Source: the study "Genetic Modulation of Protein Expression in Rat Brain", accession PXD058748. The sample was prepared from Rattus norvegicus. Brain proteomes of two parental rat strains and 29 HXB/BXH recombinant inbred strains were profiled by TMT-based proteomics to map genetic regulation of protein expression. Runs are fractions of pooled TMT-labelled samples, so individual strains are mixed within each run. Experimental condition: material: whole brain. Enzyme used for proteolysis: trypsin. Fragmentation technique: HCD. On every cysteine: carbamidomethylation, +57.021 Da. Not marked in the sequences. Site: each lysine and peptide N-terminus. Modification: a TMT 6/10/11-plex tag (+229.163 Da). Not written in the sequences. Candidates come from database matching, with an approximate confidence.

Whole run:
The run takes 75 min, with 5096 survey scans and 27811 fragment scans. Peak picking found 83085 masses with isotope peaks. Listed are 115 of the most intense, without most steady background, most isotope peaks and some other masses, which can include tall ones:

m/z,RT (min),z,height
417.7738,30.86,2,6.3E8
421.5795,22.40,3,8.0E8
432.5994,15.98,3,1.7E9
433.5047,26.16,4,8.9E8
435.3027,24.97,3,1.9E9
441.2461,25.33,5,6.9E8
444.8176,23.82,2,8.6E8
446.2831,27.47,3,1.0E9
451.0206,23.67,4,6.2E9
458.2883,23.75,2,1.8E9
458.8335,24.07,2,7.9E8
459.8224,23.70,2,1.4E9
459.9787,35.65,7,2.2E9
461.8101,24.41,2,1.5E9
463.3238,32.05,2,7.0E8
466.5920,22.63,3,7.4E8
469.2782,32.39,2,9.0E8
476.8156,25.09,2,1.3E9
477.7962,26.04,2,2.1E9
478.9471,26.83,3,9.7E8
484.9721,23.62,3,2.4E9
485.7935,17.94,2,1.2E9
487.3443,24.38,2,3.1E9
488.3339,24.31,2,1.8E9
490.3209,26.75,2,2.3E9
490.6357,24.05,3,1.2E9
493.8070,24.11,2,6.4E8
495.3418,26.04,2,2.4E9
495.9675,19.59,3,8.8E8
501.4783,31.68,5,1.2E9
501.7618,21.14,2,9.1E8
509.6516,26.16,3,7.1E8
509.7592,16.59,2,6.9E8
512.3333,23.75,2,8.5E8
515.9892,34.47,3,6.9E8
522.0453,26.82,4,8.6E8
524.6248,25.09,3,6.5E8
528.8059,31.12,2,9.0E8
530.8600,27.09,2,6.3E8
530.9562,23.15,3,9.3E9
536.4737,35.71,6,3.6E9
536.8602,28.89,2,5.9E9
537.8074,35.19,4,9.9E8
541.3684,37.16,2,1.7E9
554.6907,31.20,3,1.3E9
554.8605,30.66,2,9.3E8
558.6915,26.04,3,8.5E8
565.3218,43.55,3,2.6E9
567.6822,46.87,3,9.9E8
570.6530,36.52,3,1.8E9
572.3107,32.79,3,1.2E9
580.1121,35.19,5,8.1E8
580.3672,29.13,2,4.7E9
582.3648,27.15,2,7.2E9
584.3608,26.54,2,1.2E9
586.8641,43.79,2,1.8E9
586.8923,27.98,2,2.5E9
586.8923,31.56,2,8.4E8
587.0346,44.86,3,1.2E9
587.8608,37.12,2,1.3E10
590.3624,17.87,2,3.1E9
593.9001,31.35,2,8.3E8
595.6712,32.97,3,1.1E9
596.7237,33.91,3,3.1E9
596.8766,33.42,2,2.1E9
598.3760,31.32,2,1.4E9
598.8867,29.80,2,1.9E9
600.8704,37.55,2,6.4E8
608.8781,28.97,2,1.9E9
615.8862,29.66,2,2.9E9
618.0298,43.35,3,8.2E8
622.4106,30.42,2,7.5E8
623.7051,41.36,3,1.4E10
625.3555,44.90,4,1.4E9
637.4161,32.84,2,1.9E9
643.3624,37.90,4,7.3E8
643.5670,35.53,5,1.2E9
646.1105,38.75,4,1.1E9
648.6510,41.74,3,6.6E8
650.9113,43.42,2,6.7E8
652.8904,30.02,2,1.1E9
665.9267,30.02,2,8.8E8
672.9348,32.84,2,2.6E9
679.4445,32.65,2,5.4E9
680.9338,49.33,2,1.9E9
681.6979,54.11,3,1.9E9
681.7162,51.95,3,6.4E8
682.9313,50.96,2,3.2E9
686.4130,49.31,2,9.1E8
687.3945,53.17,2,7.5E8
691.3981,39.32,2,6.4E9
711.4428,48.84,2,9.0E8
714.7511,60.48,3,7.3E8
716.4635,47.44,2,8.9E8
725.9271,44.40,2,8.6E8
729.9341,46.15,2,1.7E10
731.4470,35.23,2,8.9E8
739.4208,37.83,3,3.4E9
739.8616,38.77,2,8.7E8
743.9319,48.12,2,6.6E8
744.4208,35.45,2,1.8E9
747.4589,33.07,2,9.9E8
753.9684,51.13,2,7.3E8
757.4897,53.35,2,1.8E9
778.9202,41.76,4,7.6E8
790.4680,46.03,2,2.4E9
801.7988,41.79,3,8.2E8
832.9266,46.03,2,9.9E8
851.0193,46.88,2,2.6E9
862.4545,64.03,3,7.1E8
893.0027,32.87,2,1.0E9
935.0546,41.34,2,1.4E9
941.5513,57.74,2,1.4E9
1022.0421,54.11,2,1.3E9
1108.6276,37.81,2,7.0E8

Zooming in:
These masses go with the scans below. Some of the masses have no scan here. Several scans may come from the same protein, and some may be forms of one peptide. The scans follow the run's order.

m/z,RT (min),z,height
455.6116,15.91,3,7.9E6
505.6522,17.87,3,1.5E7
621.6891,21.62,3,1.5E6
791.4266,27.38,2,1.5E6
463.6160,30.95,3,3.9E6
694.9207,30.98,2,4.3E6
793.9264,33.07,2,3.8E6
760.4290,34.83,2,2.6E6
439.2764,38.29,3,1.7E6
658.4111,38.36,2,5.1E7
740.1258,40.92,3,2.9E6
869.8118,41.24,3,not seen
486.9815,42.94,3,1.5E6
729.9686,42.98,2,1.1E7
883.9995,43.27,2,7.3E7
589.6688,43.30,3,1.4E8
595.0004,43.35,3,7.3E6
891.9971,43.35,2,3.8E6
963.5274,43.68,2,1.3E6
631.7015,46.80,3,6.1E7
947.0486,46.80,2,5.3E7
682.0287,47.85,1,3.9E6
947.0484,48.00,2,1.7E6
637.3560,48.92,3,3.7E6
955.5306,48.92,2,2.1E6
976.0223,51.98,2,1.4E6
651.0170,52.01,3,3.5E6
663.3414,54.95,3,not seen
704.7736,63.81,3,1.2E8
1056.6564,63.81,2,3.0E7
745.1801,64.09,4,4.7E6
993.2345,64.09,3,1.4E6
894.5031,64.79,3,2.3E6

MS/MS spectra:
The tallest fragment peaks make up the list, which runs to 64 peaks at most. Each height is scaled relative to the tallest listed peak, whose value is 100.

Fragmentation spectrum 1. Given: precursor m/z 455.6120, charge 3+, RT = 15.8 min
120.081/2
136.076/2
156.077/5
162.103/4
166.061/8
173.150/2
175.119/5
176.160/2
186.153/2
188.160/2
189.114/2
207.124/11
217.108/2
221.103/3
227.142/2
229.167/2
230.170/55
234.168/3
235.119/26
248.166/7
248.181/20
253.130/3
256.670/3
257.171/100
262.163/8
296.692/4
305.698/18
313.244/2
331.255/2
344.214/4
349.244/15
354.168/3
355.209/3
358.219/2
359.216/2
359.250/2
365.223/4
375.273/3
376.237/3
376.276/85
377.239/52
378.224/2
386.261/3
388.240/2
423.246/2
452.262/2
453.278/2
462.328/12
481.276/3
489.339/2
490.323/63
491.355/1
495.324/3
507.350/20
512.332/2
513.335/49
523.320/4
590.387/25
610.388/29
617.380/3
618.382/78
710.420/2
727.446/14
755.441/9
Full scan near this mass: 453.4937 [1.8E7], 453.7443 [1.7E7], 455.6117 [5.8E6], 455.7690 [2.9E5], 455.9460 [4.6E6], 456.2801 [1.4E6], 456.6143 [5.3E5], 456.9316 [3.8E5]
Annotated peaks:
imm. F: 120.081
internal HP-CO: 207.124
cleaved tag: 230.170
internal HP: 235.119
y2^2: 257.171
y3^2: 305.698
a1: 349.244
y1-NH3: 359.250
y1: 376.276
b1: 377.239
b4^2: 378.224
a2: 462.328
b2: 490.323
y2-H2O: 495.324
y2: 513.335
a3: 590.387
y3: 610.388
b3: 618.382
a4: 727.446
b4: 755.441
ID: FLQHPHK
How sure: 0.95
Other possibilities: none
From: Adhesion G-protein coupled receptor G1 (Adgrg1, Q8K3V3)

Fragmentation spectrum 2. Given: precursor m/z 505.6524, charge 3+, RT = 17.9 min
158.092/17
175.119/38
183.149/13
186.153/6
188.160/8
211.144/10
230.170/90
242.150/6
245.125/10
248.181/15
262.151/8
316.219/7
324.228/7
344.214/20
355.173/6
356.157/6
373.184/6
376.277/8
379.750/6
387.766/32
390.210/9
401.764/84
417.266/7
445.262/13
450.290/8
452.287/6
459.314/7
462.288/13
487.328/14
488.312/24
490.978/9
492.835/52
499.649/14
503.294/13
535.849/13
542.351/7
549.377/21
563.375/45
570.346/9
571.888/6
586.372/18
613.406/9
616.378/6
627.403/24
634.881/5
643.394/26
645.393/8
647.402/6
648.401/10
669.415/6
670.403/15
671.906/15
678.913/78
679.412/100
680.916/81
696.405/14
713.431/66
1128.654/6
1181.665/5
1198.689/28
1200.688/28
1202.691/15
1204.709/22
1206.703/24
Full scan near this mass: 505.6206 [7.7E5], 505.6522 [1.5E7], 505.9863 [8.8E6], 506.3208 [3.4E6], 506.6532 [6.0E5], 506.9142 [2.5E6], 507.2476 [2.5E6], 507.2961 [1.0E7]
Annotated peaks:
y1-NH3: 158.092
y1: 175.119
cleaved tag: 230.170
y2-NH3: 245.125
y2: 262.151
a1: 316.219
internal PLL: 324.228
b1: 344.214
y3-NH3: 373.184
y3: 390.210
b3^2: 401.764
a2: 417.266
b2: 445.262
b4^2: 450.290
internal PLLQ: 452.287
p-H2O^3: 499.649
y4: 503.294
y7^2: 535.849
b6^2: 563.375
y8^2: 586.372
y5: 616.378
b7^2: 627.403
y6-NH3: 696.405
y6: 713.431
ID: NTKPLLQSR
How sure: 0.99
Other possibilities: none
From: AP-3 complex subunit beta (Ap3b2, A0ABK0LE23)

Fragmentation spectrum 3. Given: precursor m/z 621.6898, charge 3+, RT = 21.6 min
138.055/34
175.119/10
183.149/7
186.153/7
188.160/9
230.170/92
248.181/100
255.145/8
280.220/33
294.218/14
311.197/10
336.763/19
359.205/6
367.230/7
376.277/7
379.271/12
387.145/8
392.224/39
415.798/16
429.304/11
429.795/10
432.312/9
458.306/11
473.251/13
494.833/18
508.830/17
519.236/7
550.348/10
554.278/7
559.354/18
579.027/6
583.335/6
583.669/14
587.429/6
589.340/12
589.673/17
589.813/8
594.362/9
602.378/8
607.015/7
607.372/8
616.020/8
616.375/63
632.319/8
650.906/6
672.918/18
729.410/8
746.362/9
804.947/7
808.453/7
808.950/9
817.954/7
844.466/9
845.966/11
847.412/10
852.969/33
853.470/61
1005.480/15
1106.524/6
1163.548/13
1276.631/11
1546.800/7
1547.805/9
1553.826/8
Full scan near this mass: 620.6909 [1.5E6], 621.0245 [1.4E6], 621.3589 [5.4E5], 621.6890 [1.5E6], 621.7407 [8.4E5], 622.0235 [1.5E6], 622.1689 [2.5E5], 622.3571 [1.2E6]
Annotated peaks:
cleaved tag: 230.170
y2-NH3: 255.145
b1^2: 294.218
y3: 359.205
b3^2: 379.271
b4^2: 429.795
b5^2: 458.306
b6^2: 508.830
y4: 519.236
b7-H2O^2: 550.348
b7^2: 559.354
b1: 587.429
b8-H2O^2: 607.372
p-NH3^3: 616.020
b8^2: 616.375
y5: 632.319
b9^2: 672.918
y6: 746.362
y7: 847.412
y9: 1005.480
y10: 1106.524
y11: 1163.548
y12: 1276.631
ID: KLGTGTTNLCSRP
How sure: 0.99
Other possibilities: none
From: Agouti-related protein (Agrp, F1MAG1)

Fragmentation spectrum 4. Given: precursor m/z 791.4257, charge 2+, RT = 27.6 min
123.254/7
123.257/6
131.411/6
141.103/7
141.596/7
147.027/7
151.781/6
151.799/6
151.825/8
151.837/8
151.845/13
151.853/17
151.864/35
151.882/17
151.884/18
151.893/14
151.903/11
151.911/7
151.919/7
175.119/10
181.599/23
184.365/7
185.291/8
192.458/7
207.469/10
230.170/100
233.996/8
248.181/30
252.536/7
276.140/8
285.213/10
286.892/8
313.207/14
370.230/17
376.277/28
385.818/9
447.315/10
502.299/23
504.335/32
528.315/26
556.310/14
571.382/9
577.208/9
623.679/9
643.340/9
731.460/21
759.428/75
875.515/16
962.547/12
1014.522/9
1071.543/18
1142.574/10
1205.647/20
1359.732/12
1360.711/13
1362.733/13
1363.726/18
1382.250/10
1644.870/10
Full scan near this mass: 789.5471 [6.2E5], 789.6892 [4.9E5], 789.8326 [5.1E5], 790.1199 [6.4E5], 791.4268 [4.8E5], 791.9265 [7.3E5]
Annotated peaks:
cleaved tag: 230.170
b2-CH4SO: 370.230
y1: 376.277
y2: 447.315
y3: 504.335
b3-CH4SO: 556.310
b4-CH4SO: 643.340
y6: 731.460
p-CH4SO^2: 759.428
y8: 875.515
y9: 962.547
b9-CH4SO: 1014.522
b10-CH4SO: 1071.543
b11-CH4SO: 1142.574
y11: 1205.647
ID: M(ox)GWSGSGGLGAK
How sure: 0.90
Other possibilities: none
From: Calcium homeostasis endoplasmic reticulum protein (Cherp, D3ZAX5)

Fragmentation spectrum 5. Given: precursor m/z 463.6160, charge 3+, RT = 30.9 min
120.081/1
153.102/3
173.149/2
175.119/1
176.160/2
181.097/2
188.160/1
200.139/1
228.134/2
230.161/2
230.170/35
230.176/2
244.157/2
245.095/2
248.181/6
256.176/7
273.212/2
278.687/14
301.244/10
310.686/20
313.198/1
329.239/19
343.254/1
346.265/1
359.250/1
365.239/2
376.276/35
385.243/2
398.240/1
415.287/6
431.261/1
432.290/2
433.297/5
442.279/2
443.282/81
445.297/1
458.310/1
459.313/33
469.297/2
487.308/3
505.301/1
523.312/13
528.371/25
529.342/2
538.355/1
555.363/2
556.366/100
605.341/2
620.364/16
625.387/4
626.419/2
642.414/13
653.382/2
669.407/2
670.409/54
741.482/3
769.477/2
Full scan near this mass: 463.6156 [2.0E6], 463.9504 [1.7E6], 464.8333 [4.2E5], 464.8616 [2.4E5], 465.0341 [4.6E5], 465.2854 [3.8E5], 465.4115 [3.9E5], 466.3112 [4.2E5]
Annotated peaks:
internal NI-CO: 200.139
internal NI: 228.134
cleaved tag: 230.170
internal PM(ox): 245.095
y3-CH4SO^2: 278.687
a1: 301.244
y3^2: 310.686
b1: 329.239
y1-NH3: 359.250
y1: 376.276
a2: 415.287
b2: 443.282
y2-CH4SO: 459.313
y2-H2O: 505.301
y2: 523.312
a3: 528.371
b3-H2O: 538.355
b3: 556.366
y3: 620.364
a4: 642.414
b4-NH3: 653.382
b4: 670.409
a5: 741.482
b5: 769.477
ID: VNINVPM(ox)K
How sure: 0.99
Other possibilities: none
From: Cullin-1 (Cul1, A0A8I5Y0H0)

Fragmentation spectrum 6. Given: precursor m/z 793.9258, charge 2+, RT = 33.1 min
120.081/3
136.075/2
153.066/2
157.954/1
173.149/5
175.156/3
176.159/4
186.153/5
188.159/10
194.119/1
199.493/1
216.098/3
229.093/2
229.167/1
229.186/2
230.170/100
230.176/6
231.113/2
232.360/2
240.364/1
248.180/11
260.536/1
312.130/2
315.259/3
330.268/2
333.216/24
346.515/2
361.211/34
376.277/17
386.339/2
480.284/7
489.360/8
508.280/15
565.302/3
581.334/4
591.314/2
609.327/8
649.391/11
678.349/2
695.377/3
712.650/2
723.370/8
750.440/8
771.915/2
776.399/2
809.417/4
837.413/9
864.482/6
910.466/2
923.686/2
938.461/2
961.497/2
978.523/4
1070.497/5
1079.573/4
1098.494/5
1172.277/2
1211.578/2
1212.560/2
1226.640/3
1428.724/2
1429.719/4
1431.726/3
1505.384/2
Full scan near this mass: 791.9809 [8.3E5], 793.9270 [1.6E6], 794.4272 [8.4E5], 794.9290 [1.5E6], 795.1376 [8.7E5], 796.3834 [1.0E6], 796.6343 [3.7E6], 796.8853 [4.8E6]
Annotated peaks:
imm. F: 120.081
internal TN: 216.098
internal NN: 229.093
cleaved tag: 230.170
a1: 333.216
b1: 361.211
y1: 376.277
a2: 480.284
y2: 489.360
b2: 508.280
a3: 581.334
b3-H2O: 591.314
b3: 609.327
y3: 649.391
a4: 695.377
b4: 723.370
y4: 750.440
a5: 809.417
b5: 837.413
y5: 864.482
a6: 910.466
b6: 938.461
y6-NH3: 961.497
y6: 978.523
a7: 1070.497
y7: 1079.573
b7: 1098.494
b8: 1211.578
y8: 1226.640
ID: MFTNNTCLK
How sure: 0.99
Other possibilities: none
From: HECT-type E3 ubiquitin transferase (Hecw2, D4ADD3)

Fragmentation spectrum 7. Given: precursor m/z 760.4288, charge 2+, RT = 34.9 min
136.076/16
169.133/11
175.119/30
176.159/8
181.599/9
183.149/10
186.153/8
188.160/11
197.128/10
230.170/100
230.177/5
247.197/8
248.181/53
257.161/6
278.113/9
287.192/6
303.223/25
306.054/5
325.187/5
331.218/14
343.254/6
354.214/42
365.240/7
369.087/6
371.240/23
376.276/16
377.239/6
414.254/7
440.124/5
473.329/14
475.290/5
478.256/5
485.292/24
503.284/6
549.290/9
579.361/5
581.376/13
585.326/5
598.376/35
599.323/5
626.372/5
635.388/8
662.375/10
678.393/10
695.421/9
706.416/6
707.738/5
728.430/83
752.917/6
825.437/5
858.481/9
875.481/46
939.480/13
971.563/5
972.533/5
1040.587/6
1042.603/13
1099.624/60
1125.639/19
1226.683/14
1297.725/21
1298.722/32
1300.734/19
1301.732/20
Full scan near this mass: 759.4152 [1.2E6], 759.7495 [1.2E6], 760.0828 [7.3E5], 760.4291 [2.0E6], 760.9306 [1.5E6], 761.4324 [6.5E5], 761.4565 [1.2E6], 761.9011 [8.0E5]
Annotated peaks:
imm. Y: 136.076
y1: 175.119
cleaved tag: 230.170
y2-NH3: 257.161
a1: 303.223
internal NPI: 325.187
b1: 331.218
y3-NH3: 354.214
y3: 371.240
b2-CH4SO: 414.254
b2: 478.256
b3-CH4SO: 485.292
b3: 549.290
y5: 581.376
b4-CH4SO: 598.376
b4: 662.375
y6-NH3: 678.393
y6: 695.421
p-CH4SO^2: 728.430
b5: 825.437
y7: 858.481
b6-CH4SO: 875.481
b6: 939.480
y8: 971.563
b7-CH4SO: 972.533
y9: 1042.603
y10-CH4SO: 1125.639
ID: TM(ox)ALYNPIPVR
How sure: 0.99
Other possibilities: none
From: Voltage-dependent P/Q-type calcium channel subunit alpha-1A (Cacna1a, P54282)

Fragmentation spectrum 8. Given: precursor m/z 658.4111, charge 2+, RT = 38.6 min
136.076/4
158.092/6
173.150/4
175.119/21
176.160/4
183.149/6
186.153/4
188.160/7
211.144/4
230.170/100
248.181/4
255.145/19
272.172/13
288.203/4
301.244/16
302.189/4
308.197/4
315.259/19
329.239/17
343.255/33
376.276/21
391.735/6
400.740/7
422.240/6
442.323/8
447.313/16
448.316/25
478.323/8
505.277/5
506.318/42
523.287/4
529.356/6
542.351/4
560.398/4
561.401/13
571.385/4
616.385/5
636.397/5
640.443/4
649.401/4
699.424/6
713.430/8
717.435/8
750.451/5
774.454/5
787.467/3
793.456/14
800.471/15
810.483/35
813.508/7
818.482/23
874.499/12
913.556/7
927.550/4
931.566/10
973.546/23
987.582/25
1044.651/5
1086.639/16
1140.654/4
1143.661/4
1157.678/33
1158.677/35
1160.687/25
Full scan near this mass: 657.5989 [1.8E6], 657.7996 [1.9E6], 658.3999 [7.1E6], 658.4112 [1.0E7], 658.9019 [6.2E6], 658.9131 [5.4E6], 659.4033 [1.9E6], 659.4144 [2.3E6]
Annotated peaks:
y1-NH3: 158.092
y1: 175.119
cleaved tag: 230.170
y2-NH3: 255.145
y2: 272.172
a1: 301.244
b1: 329.239
b2: 442.323
b3: 529.356
b4: 616.385
p-H2O^2: 649.401
b5-H2O: 699.424
b5: 717.435
y7: 787.467
b6-H2O: 800.471
b6: 818.482
y8: 874.499
b7-H2O: 913.556
b7: 931.566
y9: 987.582
b8: 1044.651
ID: VLSSTTLLPR
How sure: 0.99
Other possibilities: none
From: Paralemmin-1 (Palm, Q920Q0)
Probable second peptide in the scan: LYPPLNTIR [z=2] - y2 288.203, b2 506.318, y6 713.430, y7 810.483, b5 813.508, b6 927.550, y8 973.546

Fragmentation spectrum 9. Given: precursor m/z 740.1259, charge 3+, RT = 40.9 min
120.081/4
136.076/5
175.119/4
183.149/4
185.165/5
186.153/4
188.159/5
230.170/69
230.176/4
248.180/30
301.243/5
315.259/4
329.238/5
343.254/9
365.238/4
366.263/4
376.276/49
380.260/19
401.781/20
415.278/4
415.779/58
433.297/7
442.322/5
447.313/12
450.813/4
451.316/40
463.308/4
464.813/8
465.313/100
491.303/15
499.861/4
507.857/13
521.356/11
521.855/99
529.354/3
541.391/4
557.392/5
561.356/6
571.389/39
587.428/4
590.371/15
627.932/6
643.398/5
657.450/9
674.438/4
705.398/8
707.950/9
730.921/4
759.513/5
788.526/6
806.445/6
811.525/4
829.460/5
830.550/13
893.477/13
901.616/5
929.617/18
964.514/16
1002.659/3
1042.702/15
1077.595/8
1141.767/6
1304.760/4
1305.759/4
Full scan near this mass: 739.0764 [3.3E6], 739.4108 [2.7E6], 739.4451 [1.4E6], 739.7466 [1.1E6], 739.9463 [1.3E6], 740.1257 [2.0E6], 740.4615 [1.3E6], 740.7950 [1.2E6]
Annotated peaks:
cleaved tag: 230.170
y1: 376.276
b3^2: 380.260
b4^2: 415.779
b5^2: 465.313
y2: 491.303
b6^2: 521.855
b7^2: 571.389
b1: 587.428
y3: 590.371
b8^2: 627.932
y4: 705.398
b3: 759.513
y5: 806.445
b4: 830.550
y6: 893.477
b5: 929.617
y7: 964.514
b6: 1042.702
y8: 1077.595
b7: 1141.767
ID: KATAVLVIASTDVDK
How sure: 0.99
Other possibilities: none
From: Eukaryotic translation initiation factor 2A (Eif2a, D3ZUV3)

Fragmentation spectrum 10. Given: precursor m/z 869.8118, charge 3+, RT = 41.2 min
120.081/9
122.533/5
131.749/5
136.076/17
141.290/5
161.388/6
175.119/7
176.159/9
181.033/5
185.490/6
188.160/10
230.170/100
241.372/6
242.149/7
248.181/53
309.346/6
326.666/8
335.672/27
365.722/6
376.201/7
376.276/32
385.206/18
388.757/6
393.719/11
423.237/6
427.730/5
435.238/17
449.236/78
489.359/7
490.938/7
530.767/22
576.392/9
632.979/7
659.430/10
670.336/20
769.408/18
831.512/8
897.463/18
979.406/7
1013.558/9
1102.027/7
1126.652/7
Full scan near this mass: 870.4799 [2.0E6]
Annotated peaks:
imm. Y: 136.076
cleaved tag: 230.170
internal LQ: 242.149
b4-H2O^2: 326.666
b4^2: 335.672
b5-H2O^2: 376.201
y1: 376.276
b5^2: 385.206
b6^2: 449.236
y2: 489.359
b7^2: 530.767
y3: 576.392
y4-CH4SO: 659.430
b4: 670.336
b5: 769.408
y6-CH4SO: 831.512
b6: 897.463
ID: SHSEVQYVVLQNVATM(ox)SIK
How sure: 0.90
Other possibilities: none
From: AP-3 complex subunit beta (Ap3b2, A0ABK0LE23)

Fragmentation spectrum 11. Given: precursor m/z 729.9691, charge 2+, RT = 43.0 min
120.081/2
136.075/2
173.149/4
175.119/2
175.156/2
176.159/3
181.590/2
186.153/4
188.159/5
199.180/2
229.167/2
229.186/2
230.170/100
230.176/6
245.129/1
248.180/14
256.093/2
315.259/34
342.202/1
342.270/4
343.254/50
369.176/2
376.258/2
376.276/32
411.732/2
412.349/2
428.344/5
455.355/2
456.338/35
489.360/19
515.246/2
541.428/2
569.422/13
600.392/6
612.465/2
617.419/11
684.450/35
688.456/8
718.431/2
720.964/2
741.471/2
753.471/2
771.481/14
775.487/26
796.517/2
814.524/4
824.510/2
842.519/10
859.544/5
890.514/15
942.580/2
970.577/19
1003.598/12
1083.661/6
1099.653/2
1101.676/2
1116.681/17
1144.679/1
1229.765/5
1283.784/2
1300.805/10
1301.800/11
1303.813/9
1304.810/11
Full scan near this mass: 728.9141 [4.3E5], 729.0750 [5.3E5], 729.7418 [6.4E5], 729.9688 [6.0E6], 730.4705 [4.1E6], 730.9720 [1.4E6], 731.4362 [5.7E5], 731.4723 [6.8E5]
Annotated peaks:
cleaved tag: 230.170
a1: 315.259
internal LLD: 342.202
b1: 343.254
y1: 376.276
a2: 428.344
b2: 456.338
y2: 489.360
a3: 541.428
b3: 569.422
y3-NH3: 600.392
y3: 617.419
b4: 684.450
y4: 688.456
p-H2O^2: 720.964
b5-H2O: 753.471
b5: 771.481
y5: 775.487
a6: 814.524
b6-H2O: 824.510
b6: 842.519
y6: 890.514
a7: 942.580
b7: 970.577
y7: 1003.598
b8: 1083.661
y8-NH3: 1099.653
y8: 1116.681
ID: ILLDSAQLK
How sure: 0.99
Other possibilities: none
From: 1-phosphatidylinositol 3-phosphate 5-kinase (Pikfyve, A0A8I5YBG1)

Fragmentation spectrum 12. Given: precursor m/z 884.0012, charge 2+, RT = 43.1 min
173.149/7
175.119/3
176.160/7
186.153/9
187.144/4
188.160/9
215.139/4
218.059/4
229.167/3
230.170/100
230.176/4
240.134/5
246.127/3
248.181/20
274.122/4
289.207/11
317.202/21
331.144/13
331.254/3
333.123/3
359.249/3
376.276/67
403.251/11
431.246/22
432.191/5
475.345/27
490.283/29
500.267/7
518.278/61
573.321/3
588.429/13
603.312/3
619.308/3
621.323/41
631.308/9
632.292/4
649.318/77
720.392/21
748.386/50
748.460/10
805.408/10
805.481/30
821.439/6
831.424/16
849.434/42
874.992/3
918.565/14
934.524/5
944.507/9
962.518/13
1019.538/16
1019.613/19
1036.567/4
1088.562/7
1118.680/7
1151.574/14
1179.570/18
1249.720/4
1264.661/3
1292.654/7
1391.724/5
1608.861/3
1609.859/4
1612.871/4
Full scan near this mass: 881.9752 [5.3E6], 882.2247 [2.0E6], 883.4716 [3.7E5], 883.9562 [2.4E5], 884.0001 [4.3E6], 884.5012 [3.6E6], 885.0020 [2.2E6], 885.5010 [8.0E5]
Annotated peaks:
internal TL-CO: 187.144
internal TL: 215.139
internal GC: 218.059
cleaved tag: 230.170
internal CL-CO: 246.127
internal CL: 274.122
a1: 289.207
b1: 317.202
internal LGC: 331.144
internal NSM: 333.123
y1-NH3: 359.249
y1: 376.276
a2: 403.251
b2: 431.246
internal NSMV: 432.191
y2: 475.345
a3: 490.283
b3-H2O: 500.267
b3: 518.278
y3: 588.429
a4: 621.323
b4-H2O: 631.308
b4-NH3: 632.292
b4: 649.318
a5: 720.392
b5: 748.386
y4: 748.460
y5: 805.481
a6: 821.439
b6-H2O: 831.424
b6: 849.434
p-H2O^2: 874.992
y6: 918.565
a7: 934.524
b7-H2O: 944.507
b7: 962.518
b8: 1019.538
y7: 1019.613
y8: 1118.680
a9: 1151.574
b9: 1179.570
y9: 1249.720
a10: 1264.661
b10: 1292.654
b11: 1391.724
ID: SNSMVTLGCLVK
How sure: 0.99
Other possibilities: none
From: Ig gamma-2A chain C region (Igg-2a, P20760) (or a close relative)

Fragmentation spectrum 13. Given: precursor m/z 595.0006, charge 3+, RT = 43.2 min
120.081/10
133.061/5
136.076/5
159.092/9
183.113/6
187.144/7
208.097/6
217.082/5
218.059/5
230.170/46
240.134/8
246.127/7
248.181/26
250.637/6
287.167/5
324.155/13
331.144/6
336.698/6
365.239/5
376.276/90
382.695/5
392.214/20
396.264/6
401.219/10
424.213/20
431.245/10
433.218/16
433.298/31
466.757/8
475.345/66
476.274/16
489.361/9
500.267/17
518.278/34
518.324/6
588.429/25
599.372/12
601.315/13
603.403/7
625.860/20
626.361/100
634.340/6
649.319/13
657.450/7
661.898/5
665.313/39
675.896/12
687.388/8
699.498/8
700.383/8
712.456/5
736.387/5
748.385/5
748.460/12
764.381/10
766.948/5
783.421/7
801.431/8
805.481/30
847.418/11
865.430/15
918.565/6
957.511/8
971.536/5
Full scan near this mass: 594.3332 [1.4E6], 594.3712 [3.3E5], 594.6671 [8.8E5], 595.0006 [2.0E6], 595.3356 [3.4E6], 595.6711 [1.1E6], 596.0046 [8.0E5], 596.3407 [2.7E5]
Against scan 12, the neutral mass is about 15.99 Da heavier. The peaks in common include scan 12's b2, b3, y1, y2, y3, y4, y5 and y6. Shifted by that mass: that scan's b4 to 665.313, b5 to 764.381, b6 to 865.430.
Annotated peaks:
cleaved tag: 230.170
internal LGC: 331.144
y1: 376.276
b2: 431.245
y2: 475.345
b3-H2O: 500.267
b3: 518.278
y3: 588.429
b4-CH4SO: 601.315
b4: 665.313
b5-CH4SO: 700.383
a5: 736.387
y4: 748.460
b5: 764.381
b6-CH4SO: 801.431
y5: 805.481
b6-H2O: 847.418
b6: 865.430
y6: 918.565
b8-CH4SO: 971.536
ID: SNSM(ox)VTLGCLVK
How sure: 0.99
Other possibilities: none
From: Ig gamma-2A chain C region (Igg-2a, P20760) (or a close relative)

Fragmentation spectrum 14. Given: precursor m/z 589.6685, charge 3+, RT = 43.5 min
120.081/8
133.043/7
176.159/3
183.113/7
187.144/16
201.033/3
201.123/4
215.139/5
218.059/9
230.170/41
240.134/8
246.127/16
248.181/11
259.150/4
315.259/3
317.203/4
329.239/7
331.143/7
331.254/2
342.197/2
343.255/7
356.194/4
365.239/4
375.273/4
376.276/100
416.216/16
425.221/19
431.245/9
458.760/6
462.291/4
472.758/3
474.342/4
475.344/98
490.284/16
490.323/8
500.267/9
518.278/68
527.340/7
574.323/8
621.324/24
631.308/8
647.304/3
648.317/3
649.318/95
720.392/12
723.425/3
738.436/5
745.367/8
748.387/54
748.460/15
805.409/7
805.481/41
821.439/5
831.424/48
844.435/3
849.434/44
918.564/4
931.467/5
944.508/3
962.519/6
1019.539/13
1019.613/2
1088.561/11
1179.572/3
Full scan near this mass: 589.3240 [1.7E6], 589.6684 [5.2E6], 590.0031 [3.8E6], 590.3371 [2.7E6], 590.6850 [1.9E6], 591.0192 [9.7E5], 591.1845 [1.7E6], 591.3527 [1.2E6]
Same neutral mass as scan 12, at another charge and at about the same time. Shared peaks include that scan's b8, b9, y1, y2, y4, y5, y6 and y7.
Annotated peaks:
imm. C(cam): 133.043
internal VT-H2O: 183.113
internal TL-CO: 187.144
internal VT: 201.123
internal TL: 215.139
internal GC: 218.059
cleaved tag: 230.170
b1: 317.203
internal LGC: 331.143
y1: 376.276
b2: 431.245
y2: 475.344
a3: 490.284
b3-H2O: 500.267
b3: 518.278
a4: 621.324
b4-H2O: 631.308
b4: 649.318
a5: 720.392
b5: 748.387
y4: 748.460
y5: 805.481
a6: 821.439
b6-H2O: 831.424
b6: 849.434
y6: 918.564
b7-H2O: 944.508
b7: 962.519
b8: 1019.539
y7: 1019.613
b9: 1179.572
ID: SNSMVTLGCLVK
How sure: 0.99
Other possibilities: none
From: Ig gamma-2A chain C region (Igg-2a, P20760) (or a close relative)

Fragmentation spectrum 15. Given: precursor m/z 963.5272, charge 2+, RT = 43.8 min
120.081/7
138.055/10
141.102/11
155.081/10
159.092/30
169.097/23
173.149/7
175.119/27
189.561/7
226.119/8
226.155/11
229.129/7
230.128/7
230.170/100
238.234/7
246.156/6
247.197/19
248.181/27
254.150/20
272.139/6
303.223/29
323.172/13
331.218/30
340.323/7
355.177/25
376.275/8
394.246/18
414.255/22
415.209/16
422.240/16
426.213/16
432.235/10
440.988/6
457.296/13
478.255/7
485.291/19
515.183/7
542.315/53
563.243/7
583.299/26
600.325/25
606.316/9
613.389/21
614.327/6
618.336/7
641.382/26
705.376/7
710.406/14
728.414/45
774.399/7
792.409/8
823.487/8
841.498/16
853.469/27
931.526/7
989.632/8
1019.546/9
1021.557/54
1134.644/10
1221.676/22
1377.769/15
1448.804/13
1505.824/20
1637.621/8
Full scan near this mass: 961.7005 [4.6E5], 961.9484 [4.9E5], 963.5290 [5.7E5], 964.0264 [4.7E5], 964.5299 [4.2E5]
Annotated peaks:
imm. W: 159.092
y1: 175.119
internal APG: 226.119
y2-NH3: 229.129
cleaved tag: 230.170
y2: 246.156
internal PGV: 254.150
a1: 303.223
internal PAPG: 323.172
b1: 331.218
internal PAW: 355.177
b2-CH4SO: 414.255
y3-NH3: 415.209
internal PAPGV: 422.240
internal PAWA: 426.213
y3: 432.235
b2: 478.255
b3-CH4SO: 485.291
b4-CH4SO: 542.315
y5-NH3: 583.299
y5: 600.325
b4: 606.316
b5-CH4SO: 641.382
b5: 705.376
b6-CH4SO: 728.414
b6-H2O: 774.399
b6: 792.409
b7-CH4SO: 841.498
y8: 853.469
p-CH4SO^2: 931.526
y10: 1021.557
y11: 1134.644
y12: 1221.676
y14: 1377.769
y15: 1448.804
ID: TM(ox)AGVSLPAPGVPAWAR
How sure: 0.99
Other possibilities: none
From: Male-enhanced antigen 1 (Mea1, Q5FVH7)

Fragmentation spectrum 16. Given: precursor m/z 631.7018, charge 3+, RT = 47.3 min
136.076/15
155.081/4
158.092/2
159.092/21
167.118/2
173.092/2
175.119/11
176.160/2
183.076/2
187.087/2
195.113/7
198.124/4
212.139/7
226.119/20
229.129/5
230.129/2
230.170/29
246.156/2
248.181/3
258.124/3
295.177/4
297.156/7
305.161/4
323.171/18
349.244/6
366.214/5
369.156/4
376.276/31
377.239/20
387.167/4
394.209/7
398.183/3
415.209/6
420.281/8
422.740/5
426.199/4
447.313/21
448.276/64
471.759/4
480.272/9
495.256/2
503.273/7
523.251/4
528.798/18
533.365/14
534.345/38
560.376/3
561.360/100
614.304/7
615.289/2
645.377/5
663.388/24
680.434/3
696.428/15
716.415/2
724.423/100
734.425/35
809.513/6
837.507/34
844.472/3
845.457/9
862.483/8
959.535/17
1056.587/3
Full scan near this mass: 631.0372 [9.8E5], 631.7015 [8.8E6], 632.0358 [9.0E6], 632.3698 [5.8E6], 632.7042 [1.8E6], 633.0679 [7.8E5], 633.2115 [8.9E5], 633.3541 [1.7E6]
Annotated peaks:
imm. Y: 136.076
internal PP-CO: 167.118
internal PP: 195.113
internal PQ-CO: 198.124
internal PQ: 226.119
cleaved tag: 230.170
internal PQA: 297.156
internal PPQ: 323.171
a1: 349.244
y1: 376.276
b1: 377.239
internal PPQA: 394.209
a2: 420.281
y6-H2O^2: 422.740
internal PQAE: 426.199
y2: 447.313
b2: 448.276
y7-NH3^2: 471.759
y7^2: 480.272
internal PPQAE: 523.251
y8^2: 528.798
a3: 533.365
y3: 534.345
b3: 561.360
y4-H2O: 645.377
y4: 663.388
a4: 696.428
y5-H2O: 716.415
b4: 724.423
y5: 734.425
a5: 809.513
b5: 837.507
y6-H2O: 844.472
y6-NH3: 845.457
y6: 862.483
y7: 959.535
y8: 1056.587
ID: FAIYLPPQAESAK
How sure: 0.99
Other possibilities: none
From: S-formylglutathione hydrolase (Esd, B0BNE5)

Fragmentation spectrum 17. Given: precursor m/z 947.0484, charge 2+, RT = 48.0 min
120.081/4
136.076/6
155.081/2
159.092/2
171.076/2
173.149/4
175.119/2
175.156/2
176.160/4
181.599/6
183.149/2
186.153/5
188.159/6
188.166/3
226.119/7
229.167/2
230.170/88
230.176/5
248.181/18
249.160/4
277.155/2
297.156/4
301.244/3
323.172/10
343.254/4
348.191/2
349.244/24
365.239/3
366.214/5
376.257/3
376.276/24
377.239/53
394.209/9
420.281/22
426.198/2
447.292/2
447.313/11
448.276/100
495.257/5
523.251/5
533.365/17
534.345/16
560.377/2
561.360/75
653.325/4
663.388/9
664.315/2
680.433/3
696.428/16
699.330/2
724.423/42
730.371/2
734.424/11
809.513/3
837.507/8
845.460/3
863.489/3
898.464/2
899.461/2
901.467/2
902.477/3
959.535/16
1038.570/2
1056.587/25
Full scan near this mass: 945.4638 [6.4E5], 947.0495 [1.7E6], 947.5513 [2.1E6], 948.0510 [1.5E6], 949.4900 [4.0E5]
The same neutral mass as scan 16, in a different charge state. Recurring here: that scan's b5, y1, y2, y3, y4, y5, y7 and y8.
Annotated peaks:
imm. F: 120.081
imm. Y: 136.076
internal PQ: 226.119
cleaved tag: 230.170
internal IY-CO: 249.160
internal IY: 277.155
internal PQA: 297.156
internal PPQ: 323.172
internal AIY: 348.191
a1: 349.244
y1: 376.276
b1: 377.239
internal PPQA: 394.209
a2: 420.281
internal PQAE: 426.198
y2: 447.313
b2: 448.276
internal PPQAE: 523.251
a3: 533.365
y3: 534.345
b3: 561.360
y4: 663.388
a4: 696.428
b4: 724.423
y5: 734.424
a5: 809.513
b5: 837.507
y6-NH3: 845.460
y7: 959.535
y8-H2O: 1038.570
y8: 1056.587
ID: FAIYLPPQAESAK
How sure: 0.99
Other possibilities: none
From: S-formylglutathione hydrolase (Esd, B0BNE5)

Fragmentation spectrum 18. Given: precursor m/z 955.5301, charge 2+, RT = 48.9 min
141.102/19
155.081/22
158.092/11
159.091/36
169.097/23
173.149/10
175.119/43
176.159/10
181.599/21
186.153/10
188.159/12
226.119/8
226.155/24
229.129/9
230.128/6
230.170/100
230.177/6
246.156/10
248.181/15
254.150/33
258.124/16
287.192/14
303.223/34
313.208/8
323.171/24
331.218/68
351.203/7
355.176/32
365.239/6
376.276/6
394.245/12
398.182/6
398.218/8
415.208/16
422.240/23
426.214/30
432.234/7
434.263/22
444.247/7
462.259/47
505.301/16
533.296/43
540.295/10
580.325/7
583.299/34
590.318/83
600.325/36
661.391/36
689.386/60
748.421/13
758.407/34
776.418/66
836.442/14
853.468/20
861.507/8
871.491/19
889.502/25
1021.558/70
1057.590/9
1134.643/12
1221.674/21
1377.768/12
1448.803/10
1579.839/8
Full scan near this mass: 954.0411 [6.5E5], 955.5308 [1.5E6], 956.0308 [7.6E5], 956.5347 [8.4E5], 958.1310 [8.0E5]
Relative to scan 15, this peptide measures about 15.99 Da lighter. Shared peaks include scan 15's y3, y5, y8, y10, y11, y12, y14 and y15. Shifted by that mass: that scan's b2 to 462.259, b4 to 590.318, b5 to 689.386, b6 to 776.418.
Annotated peaks:
internal PA-CO: 141.102
internal PG: 155.081
y1-NH3: 158.092
imm. W: 159.091
internal PA: 169.097
y1: 175.119
internal APG: 226.119
y2-NH3: 229.129
internal AW-CO: 230.128
cleaved tag: 230.170
y2: 246.156
internal PGV: 254.150
internal AW: 258.124
a1: 303.223
internal PAPG: 323.171
b1: 331.218
internal PGVP: 351.203
internal PAW: 355.176
y3-NH3: 415.208
internal PAPGV: 422.240
internal PAWA: 426.214
y3: 432.234
a2: 434.263
b2-H2O: 444.247
b2: 462.259
a3: 505.301
b3: 533.296
y5-NH3: 583.299
b4: 590.318
y5: 600.325
a5: 661.391
b5: 689.386
a6: 748.421
b6-H2O: 758.407
b6: 776.418
y8-NH3: 836.442
y8: 853.468
a7: 861.507
b7-H2O: 871.491
b7: 889.502
y10: 1021.558
b9: 1057.590
y11: 1134.643
y12: 1221.674
y14: 1377.768
y15: 1448.803
y16: 1579.839
ID: TMAGVSLPAPGVPAWAR
How sure: 0.99
Other possibilities: none
From: Male-enhanced antigen 1 (Mea1, Q5FVH7)

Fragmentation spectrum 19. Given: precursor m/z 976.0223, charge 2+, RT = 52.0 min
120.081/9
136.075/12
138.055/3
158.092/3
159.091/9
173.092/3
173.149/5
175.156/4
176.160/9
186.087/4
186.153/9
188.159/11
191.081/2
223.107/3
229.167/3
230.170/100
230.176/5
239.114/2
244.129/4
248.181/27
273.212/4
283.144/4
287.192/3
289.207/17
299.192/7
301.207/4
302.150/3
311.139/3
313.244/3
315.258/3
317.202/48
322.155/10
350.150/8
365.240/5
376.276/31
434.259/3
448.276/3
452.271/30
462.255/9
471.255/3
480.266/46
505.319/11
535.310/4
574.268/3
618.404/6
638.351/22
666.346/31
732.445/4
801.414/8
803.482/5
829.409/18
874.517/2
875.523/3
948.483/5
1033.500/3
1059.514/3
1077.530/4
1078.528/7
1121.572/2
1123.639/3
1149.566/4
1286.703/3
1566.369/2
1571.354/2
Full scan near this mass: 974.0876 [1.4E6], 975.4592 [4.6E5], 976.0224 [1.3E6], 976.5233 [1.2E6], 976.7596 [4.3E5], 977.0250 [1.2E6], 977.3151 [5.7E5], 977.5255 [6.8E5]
Annotated peaks:
imm. F: 120.081
imm. Y: 136.075
internal AN-CO: 158.092
imm. W: 159.091
internal TA: 173.092
internal AN: 186.087
cleaved tag: 230.170
internal TAA: 244.129
internal YF-CO: 283.144
a1: 289.207
internal YF: 311.139
b1: 317.202
internal YW-CO: 322.155
internal YW: 350.150
y1: 376.276
a2: 452.271
b2-H2O: 462.255
b2: 480.266
y2: 505.319
y3: 618.404
a3: 638.351
b3: 666.346
y4: 732.445
a4: 801.414
y5: 803.482
b4: 829.409
y6: 874.517
b6-H2O: 1059.514
b6: 1077.530
ID: SYWYFTAANLEK
How sure: 0.99
Other possibilities: none
From: Small G protein signaling modulator 1 (Sgsm1, A0A8I6A6E1)

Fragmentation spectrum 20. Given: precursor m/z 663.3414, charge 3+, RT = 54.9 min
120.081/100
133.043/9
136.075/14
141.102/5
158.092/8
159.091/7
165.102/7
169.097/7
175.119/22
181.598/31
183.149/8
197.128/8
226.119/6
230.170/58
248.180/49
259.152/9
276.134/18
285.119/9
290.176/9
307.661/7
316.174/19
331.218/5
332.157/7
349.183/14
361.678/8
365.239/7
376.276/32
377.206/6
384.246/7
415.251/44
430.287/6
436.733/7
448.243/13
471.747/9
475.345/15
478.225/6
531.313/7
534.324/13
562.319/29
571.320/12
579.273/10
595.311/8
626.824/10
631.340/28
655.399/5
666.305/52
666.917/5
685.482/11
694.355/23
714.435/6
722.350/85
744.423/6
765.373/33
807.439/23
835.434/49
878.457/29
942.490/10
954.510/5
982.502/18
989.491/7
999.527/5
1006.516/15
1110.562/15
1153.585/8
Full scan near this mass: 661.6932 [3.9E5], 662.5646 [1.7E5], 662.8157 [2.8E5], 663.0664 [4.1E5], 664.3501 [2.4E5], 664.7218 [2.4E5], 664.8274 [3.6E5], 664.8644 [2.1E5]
Annotated peaks:
imm. F: 120.081
imm. C(cam): 133.043
y1-NH3: 158.092
y1: 175.119
cleaved tag: 230.170
internal QF: 276.134
y3-NH3: 332.157
y3: 349.183
b2: 415.251
y4: 478.225
a3: 534.324
b3: 562.319
y5: 579.273
y6: 666.305
a4: 694.355
b4: 722.350
y7: 765.373
a5: 807.439
b5: 835.434
y8: 878.457
a6: 954.510
b6: 982.502
y9-NH3: 989.491
y9: 1006.516
b7: 1110.562
y10: 1153.585
ID: GQFCIFQLVSTESSR
How sure: 0.99
Other possibilities: none
From: Nucleoporin 160 (Nup160, D3ZBL6)

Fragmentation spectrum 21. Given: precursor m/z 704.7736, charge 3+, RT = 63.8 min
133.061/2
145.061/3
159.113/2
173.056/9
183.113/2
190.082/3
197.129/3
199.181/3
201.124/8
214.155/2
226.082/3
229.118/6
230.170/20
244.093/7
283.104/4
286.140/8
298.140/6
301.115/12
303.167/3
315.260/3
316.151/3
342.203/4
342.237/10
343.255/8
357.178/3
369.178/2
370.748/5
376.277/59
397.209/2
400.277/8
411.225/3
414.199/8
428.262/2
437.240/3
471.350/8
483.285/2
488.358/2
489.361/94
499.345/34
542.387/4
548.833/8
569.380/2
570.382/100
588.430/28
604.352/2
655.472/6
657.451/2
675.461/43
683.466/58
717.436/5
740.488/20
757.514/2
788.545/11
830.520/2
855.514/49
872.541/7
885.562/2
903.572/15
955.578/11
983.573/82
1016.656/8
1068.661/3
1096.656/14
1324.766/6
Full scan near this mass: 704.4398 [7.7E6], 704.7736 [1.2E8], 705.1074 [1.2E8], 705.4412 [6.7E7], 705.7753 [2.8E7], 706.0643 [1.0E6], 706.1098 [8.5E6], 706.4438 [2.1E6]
Annotated peaks:
internal GD-CO: 145.061
internal GD: 173.056
internal LS-H2O: 183.113
internal LS: 201.124
internal LD: 229.118
cleaved tag: 230.170
internal DQ: 244.093
internal IGD: 286.140
internal DLS-H2O: 298.140
internal GDQ: 301.115
a1: 315.260
internal DLS: 316.151
internal ILD: 342.203
b1: 343.255
internal DQI: 357.178
y1: 376.277
b2: 400.277
internal IGDQ: 414.199
a3: 471.350
y2: 489.361
b3: 499.345
a4: 542.387
b4: 570.382
y3: 588.430
a5: 655.472
y4-H2O: 657.451
y4: 675.461
b5: 683.466
b6: 740.488
y5: 788.545
b7: 855.514
y6-H2O: 885.562
y6: 903.572
a8: 955.578
b8: 983.573
y7: 1016.656
a9: 1068.661
b9: 1096.656
b11: 1324.766
ID: IGVAIGDQILDLSVIK
How sure: 0.99
Other possibilities: none
From: Fumarylacetoacetase (Fah, P25093)

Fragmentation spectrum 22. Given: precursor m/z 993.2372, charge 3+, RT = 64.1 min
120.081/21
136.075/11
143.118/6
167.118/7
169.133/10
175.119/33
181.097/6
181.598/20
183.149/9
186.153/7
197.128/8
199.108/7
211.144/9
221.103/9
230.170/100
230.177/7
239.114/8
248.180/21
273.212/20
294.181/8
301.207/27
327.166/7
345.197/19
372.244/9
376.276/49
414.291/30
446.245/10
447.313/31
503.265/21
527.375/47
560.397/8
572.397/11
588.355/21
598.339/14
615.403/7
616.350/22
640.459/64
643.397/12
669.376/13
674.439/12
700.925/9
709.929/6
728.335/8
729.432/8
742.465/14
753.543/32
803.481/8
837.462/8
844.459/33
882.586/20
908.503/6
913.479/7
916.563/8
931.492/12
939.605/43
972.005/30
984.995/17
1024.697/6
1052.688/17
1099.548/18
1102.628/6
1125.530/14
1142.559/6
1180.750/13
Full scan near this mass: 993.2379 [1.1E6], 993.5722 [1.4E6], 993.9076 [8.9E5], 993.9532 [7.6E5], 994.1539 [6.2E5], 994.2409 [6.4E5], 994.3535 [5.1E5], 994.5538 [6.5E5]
Annotated peaks:
internal HT-H2O: 221.103
cleaved tag: 230.170
internal HT: 239.114
a1: 273.212
b1: 301.207
y1: 376.276
b2: 414.291
y2: 447.313
b3: 527.375
y3: 560.397
b4: 640.459
y4: 674.439
b11-H2O^2: 700.925
b11^2: 709.929
b5: 753.543
y5: 803.481
b6: 882.586
y6: 916.563
b7: 939.605
a8: 1024.697
b8: 1052.688
y8: 1102.628
b9: 1180.750
ID: ALLLLEGLQHTLTDQADIENIAK
How sure: 0.99
Other possibilities: none
From: Serine/threonine-protein kinase (Ulk1, D3ZMG0)

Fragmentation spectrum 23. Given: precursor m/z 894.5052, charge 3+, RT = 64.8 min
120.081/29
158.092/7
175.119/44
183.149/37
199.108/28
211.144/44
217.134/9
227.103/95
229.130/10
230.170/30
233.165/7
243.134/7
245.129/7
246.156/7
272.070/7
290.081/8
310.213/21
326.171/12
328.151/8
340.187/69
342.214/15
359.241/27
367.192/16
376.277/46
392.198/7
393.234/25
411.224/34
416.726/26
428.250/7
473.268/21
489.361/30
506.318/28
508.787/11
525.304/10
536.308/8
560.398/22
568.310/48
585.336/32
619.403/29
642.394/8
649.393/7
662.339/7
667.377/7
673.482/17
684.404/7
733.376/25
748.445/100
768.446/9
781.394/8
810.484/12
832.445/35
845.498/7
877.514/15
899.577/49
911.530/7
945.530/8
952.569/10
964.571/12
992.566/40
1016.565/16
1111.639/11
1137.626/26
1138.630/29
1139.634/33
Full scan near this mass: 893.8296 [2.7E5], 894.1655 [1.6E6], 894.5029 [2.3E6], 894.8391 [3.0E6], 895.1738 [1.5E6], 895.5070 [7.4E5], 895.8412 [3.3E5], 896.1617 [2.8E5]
Annotated peaks:
imm. F: 120.081
cleaved tag: 230.170
internal LEP: 340.187
y1: 376.277
internal PFF: 392.198
b1: 393.234
internal PELA: 411.224
y2: 489.361
b2: 506.318
y3: 560.398
b3: 619.403
y4: 673.482
b4: 748.445
b5: 845.498
y6: 899.577
a6: 964.571
b6: 992.566
a7: 1111.639
b7: 1139.634
ID: YILEPFFIQCEIPELAIK
How sure: 0.99
Other possibilities: none
From: Solute carrier family 7 member 11 (Slc7a11, A0ABK0LY33)

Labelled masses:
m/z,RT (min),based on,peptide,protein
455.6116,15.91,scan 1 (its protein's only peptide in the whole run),FLQHPHK,Adgrg1 (rests on one peptide)
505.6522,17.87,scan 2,NTKPLLQSR,Ap3b2
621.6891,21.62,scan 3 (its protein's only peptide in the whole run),KLGTGTTNLCSRP,Agrp (rests on one peptide)
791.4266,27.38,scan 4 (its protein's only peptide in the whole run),M(ox)GWSGSGGLGAK,Cherp (rests on one peptide)
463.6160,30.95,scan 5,VNINVPM(ox)K,Cul1
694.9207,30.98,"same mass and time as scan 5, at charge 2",VNINVPM(ox)K,Cul1
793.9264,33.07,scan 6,MFTNNTCLK,Hecw2
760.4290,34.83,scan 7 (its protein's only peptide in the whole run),TM(ox)ALYNPIPVR,Cacna1a (rests on one peptide)
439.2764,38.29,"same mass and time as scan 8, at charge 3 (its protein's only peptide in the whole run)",VLSSTTLLPR,Palm (rests on one peptide)
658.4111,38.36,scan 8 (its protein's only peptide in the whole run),VLSSTTLLPR,Palm (rests on one peptide)
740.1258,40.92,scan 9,KATAVLVIASTDVDK,Eif2a
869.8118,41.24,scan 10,SHSEVQYVVLQNVATM(ox)SIK,Ap3b2
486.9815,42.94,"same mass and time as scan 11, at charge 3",ILLDSAQLK,Pikfyve
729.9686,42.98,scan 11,ILLDSAQLK,Pikfyve
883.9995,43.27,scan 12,SNSMVTLGCLVK,Igg-2a (or a close relative)
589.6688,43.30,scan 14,SNSMVTLGCLVK,Igg-2a (or a close relative)
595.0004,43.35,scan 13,SNSM(ox)VTLGCLVK,Igg-2a (or a close relative)
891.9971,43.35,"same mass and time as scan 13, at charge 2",SNSM(ox)VTLGCLVK,Igg-2a (or a close relative)
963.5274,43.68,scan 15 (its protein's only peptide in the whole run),TM(ox)AGVSLPAPGVPAWAR,Mea1 (rests on one peptide)
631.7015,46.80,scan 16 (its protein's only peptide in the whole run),FAIYLPPQAESAK,Esd (rests on one peptide)
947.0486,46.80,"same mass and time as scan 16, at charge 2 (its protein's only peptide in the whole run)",FAIYLPPQAESAK,Esd (rests on one peptide)
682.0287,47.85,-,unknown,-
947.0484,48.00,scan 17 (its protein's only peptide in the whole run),FAIYLPPQAESAK,Esd (rests on one peptide)
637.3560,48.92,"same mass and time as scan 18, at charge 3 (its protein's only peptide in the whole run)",TMAGVSLPAPGVPAWAR,Mea1 (rests on one peptide)
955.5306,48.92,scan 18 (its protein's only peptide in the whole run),TMAGVSLPAPGVPAWAR,Mea1 (rests on one peptide)
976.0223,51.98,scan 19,SYWYFTAANLEK,Sgsm1
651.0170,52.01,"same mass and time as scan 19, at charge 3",SYWYFTAANLEK,Sgsm1
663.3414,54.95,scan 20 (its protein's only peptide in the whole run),GQFCIFQLVSTESSR,Nup160 (rests on one peptide)
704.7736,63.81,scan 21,IGVAIGDQILDLSVIK,Fah
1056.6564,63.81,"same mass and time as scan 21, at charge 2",IGVAIGDQILDLSVIK,Fah
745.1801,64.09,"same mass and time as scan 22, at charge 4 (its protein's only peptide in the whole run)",ALLLLEGLQHTLTDQADIENIAK,Ulk1 (rests on one peptide)
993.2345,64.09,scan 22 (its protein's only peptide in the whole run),ALLLLEGLQHTLTDQADIENIAK,Ulk1 (rests on one peptide)
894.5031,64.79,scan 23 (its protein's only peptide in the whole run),YILEPFFIQCEIPELAIK,Slc7a11 (rests on one peptide)

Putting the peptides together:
- Scans 2 and 10: 2 peptides of AP-3 complex subunit beta (Ap3b2, A0ABK0LE23). These scans cover residues 351-359 and 393-411 of its 1125 residues.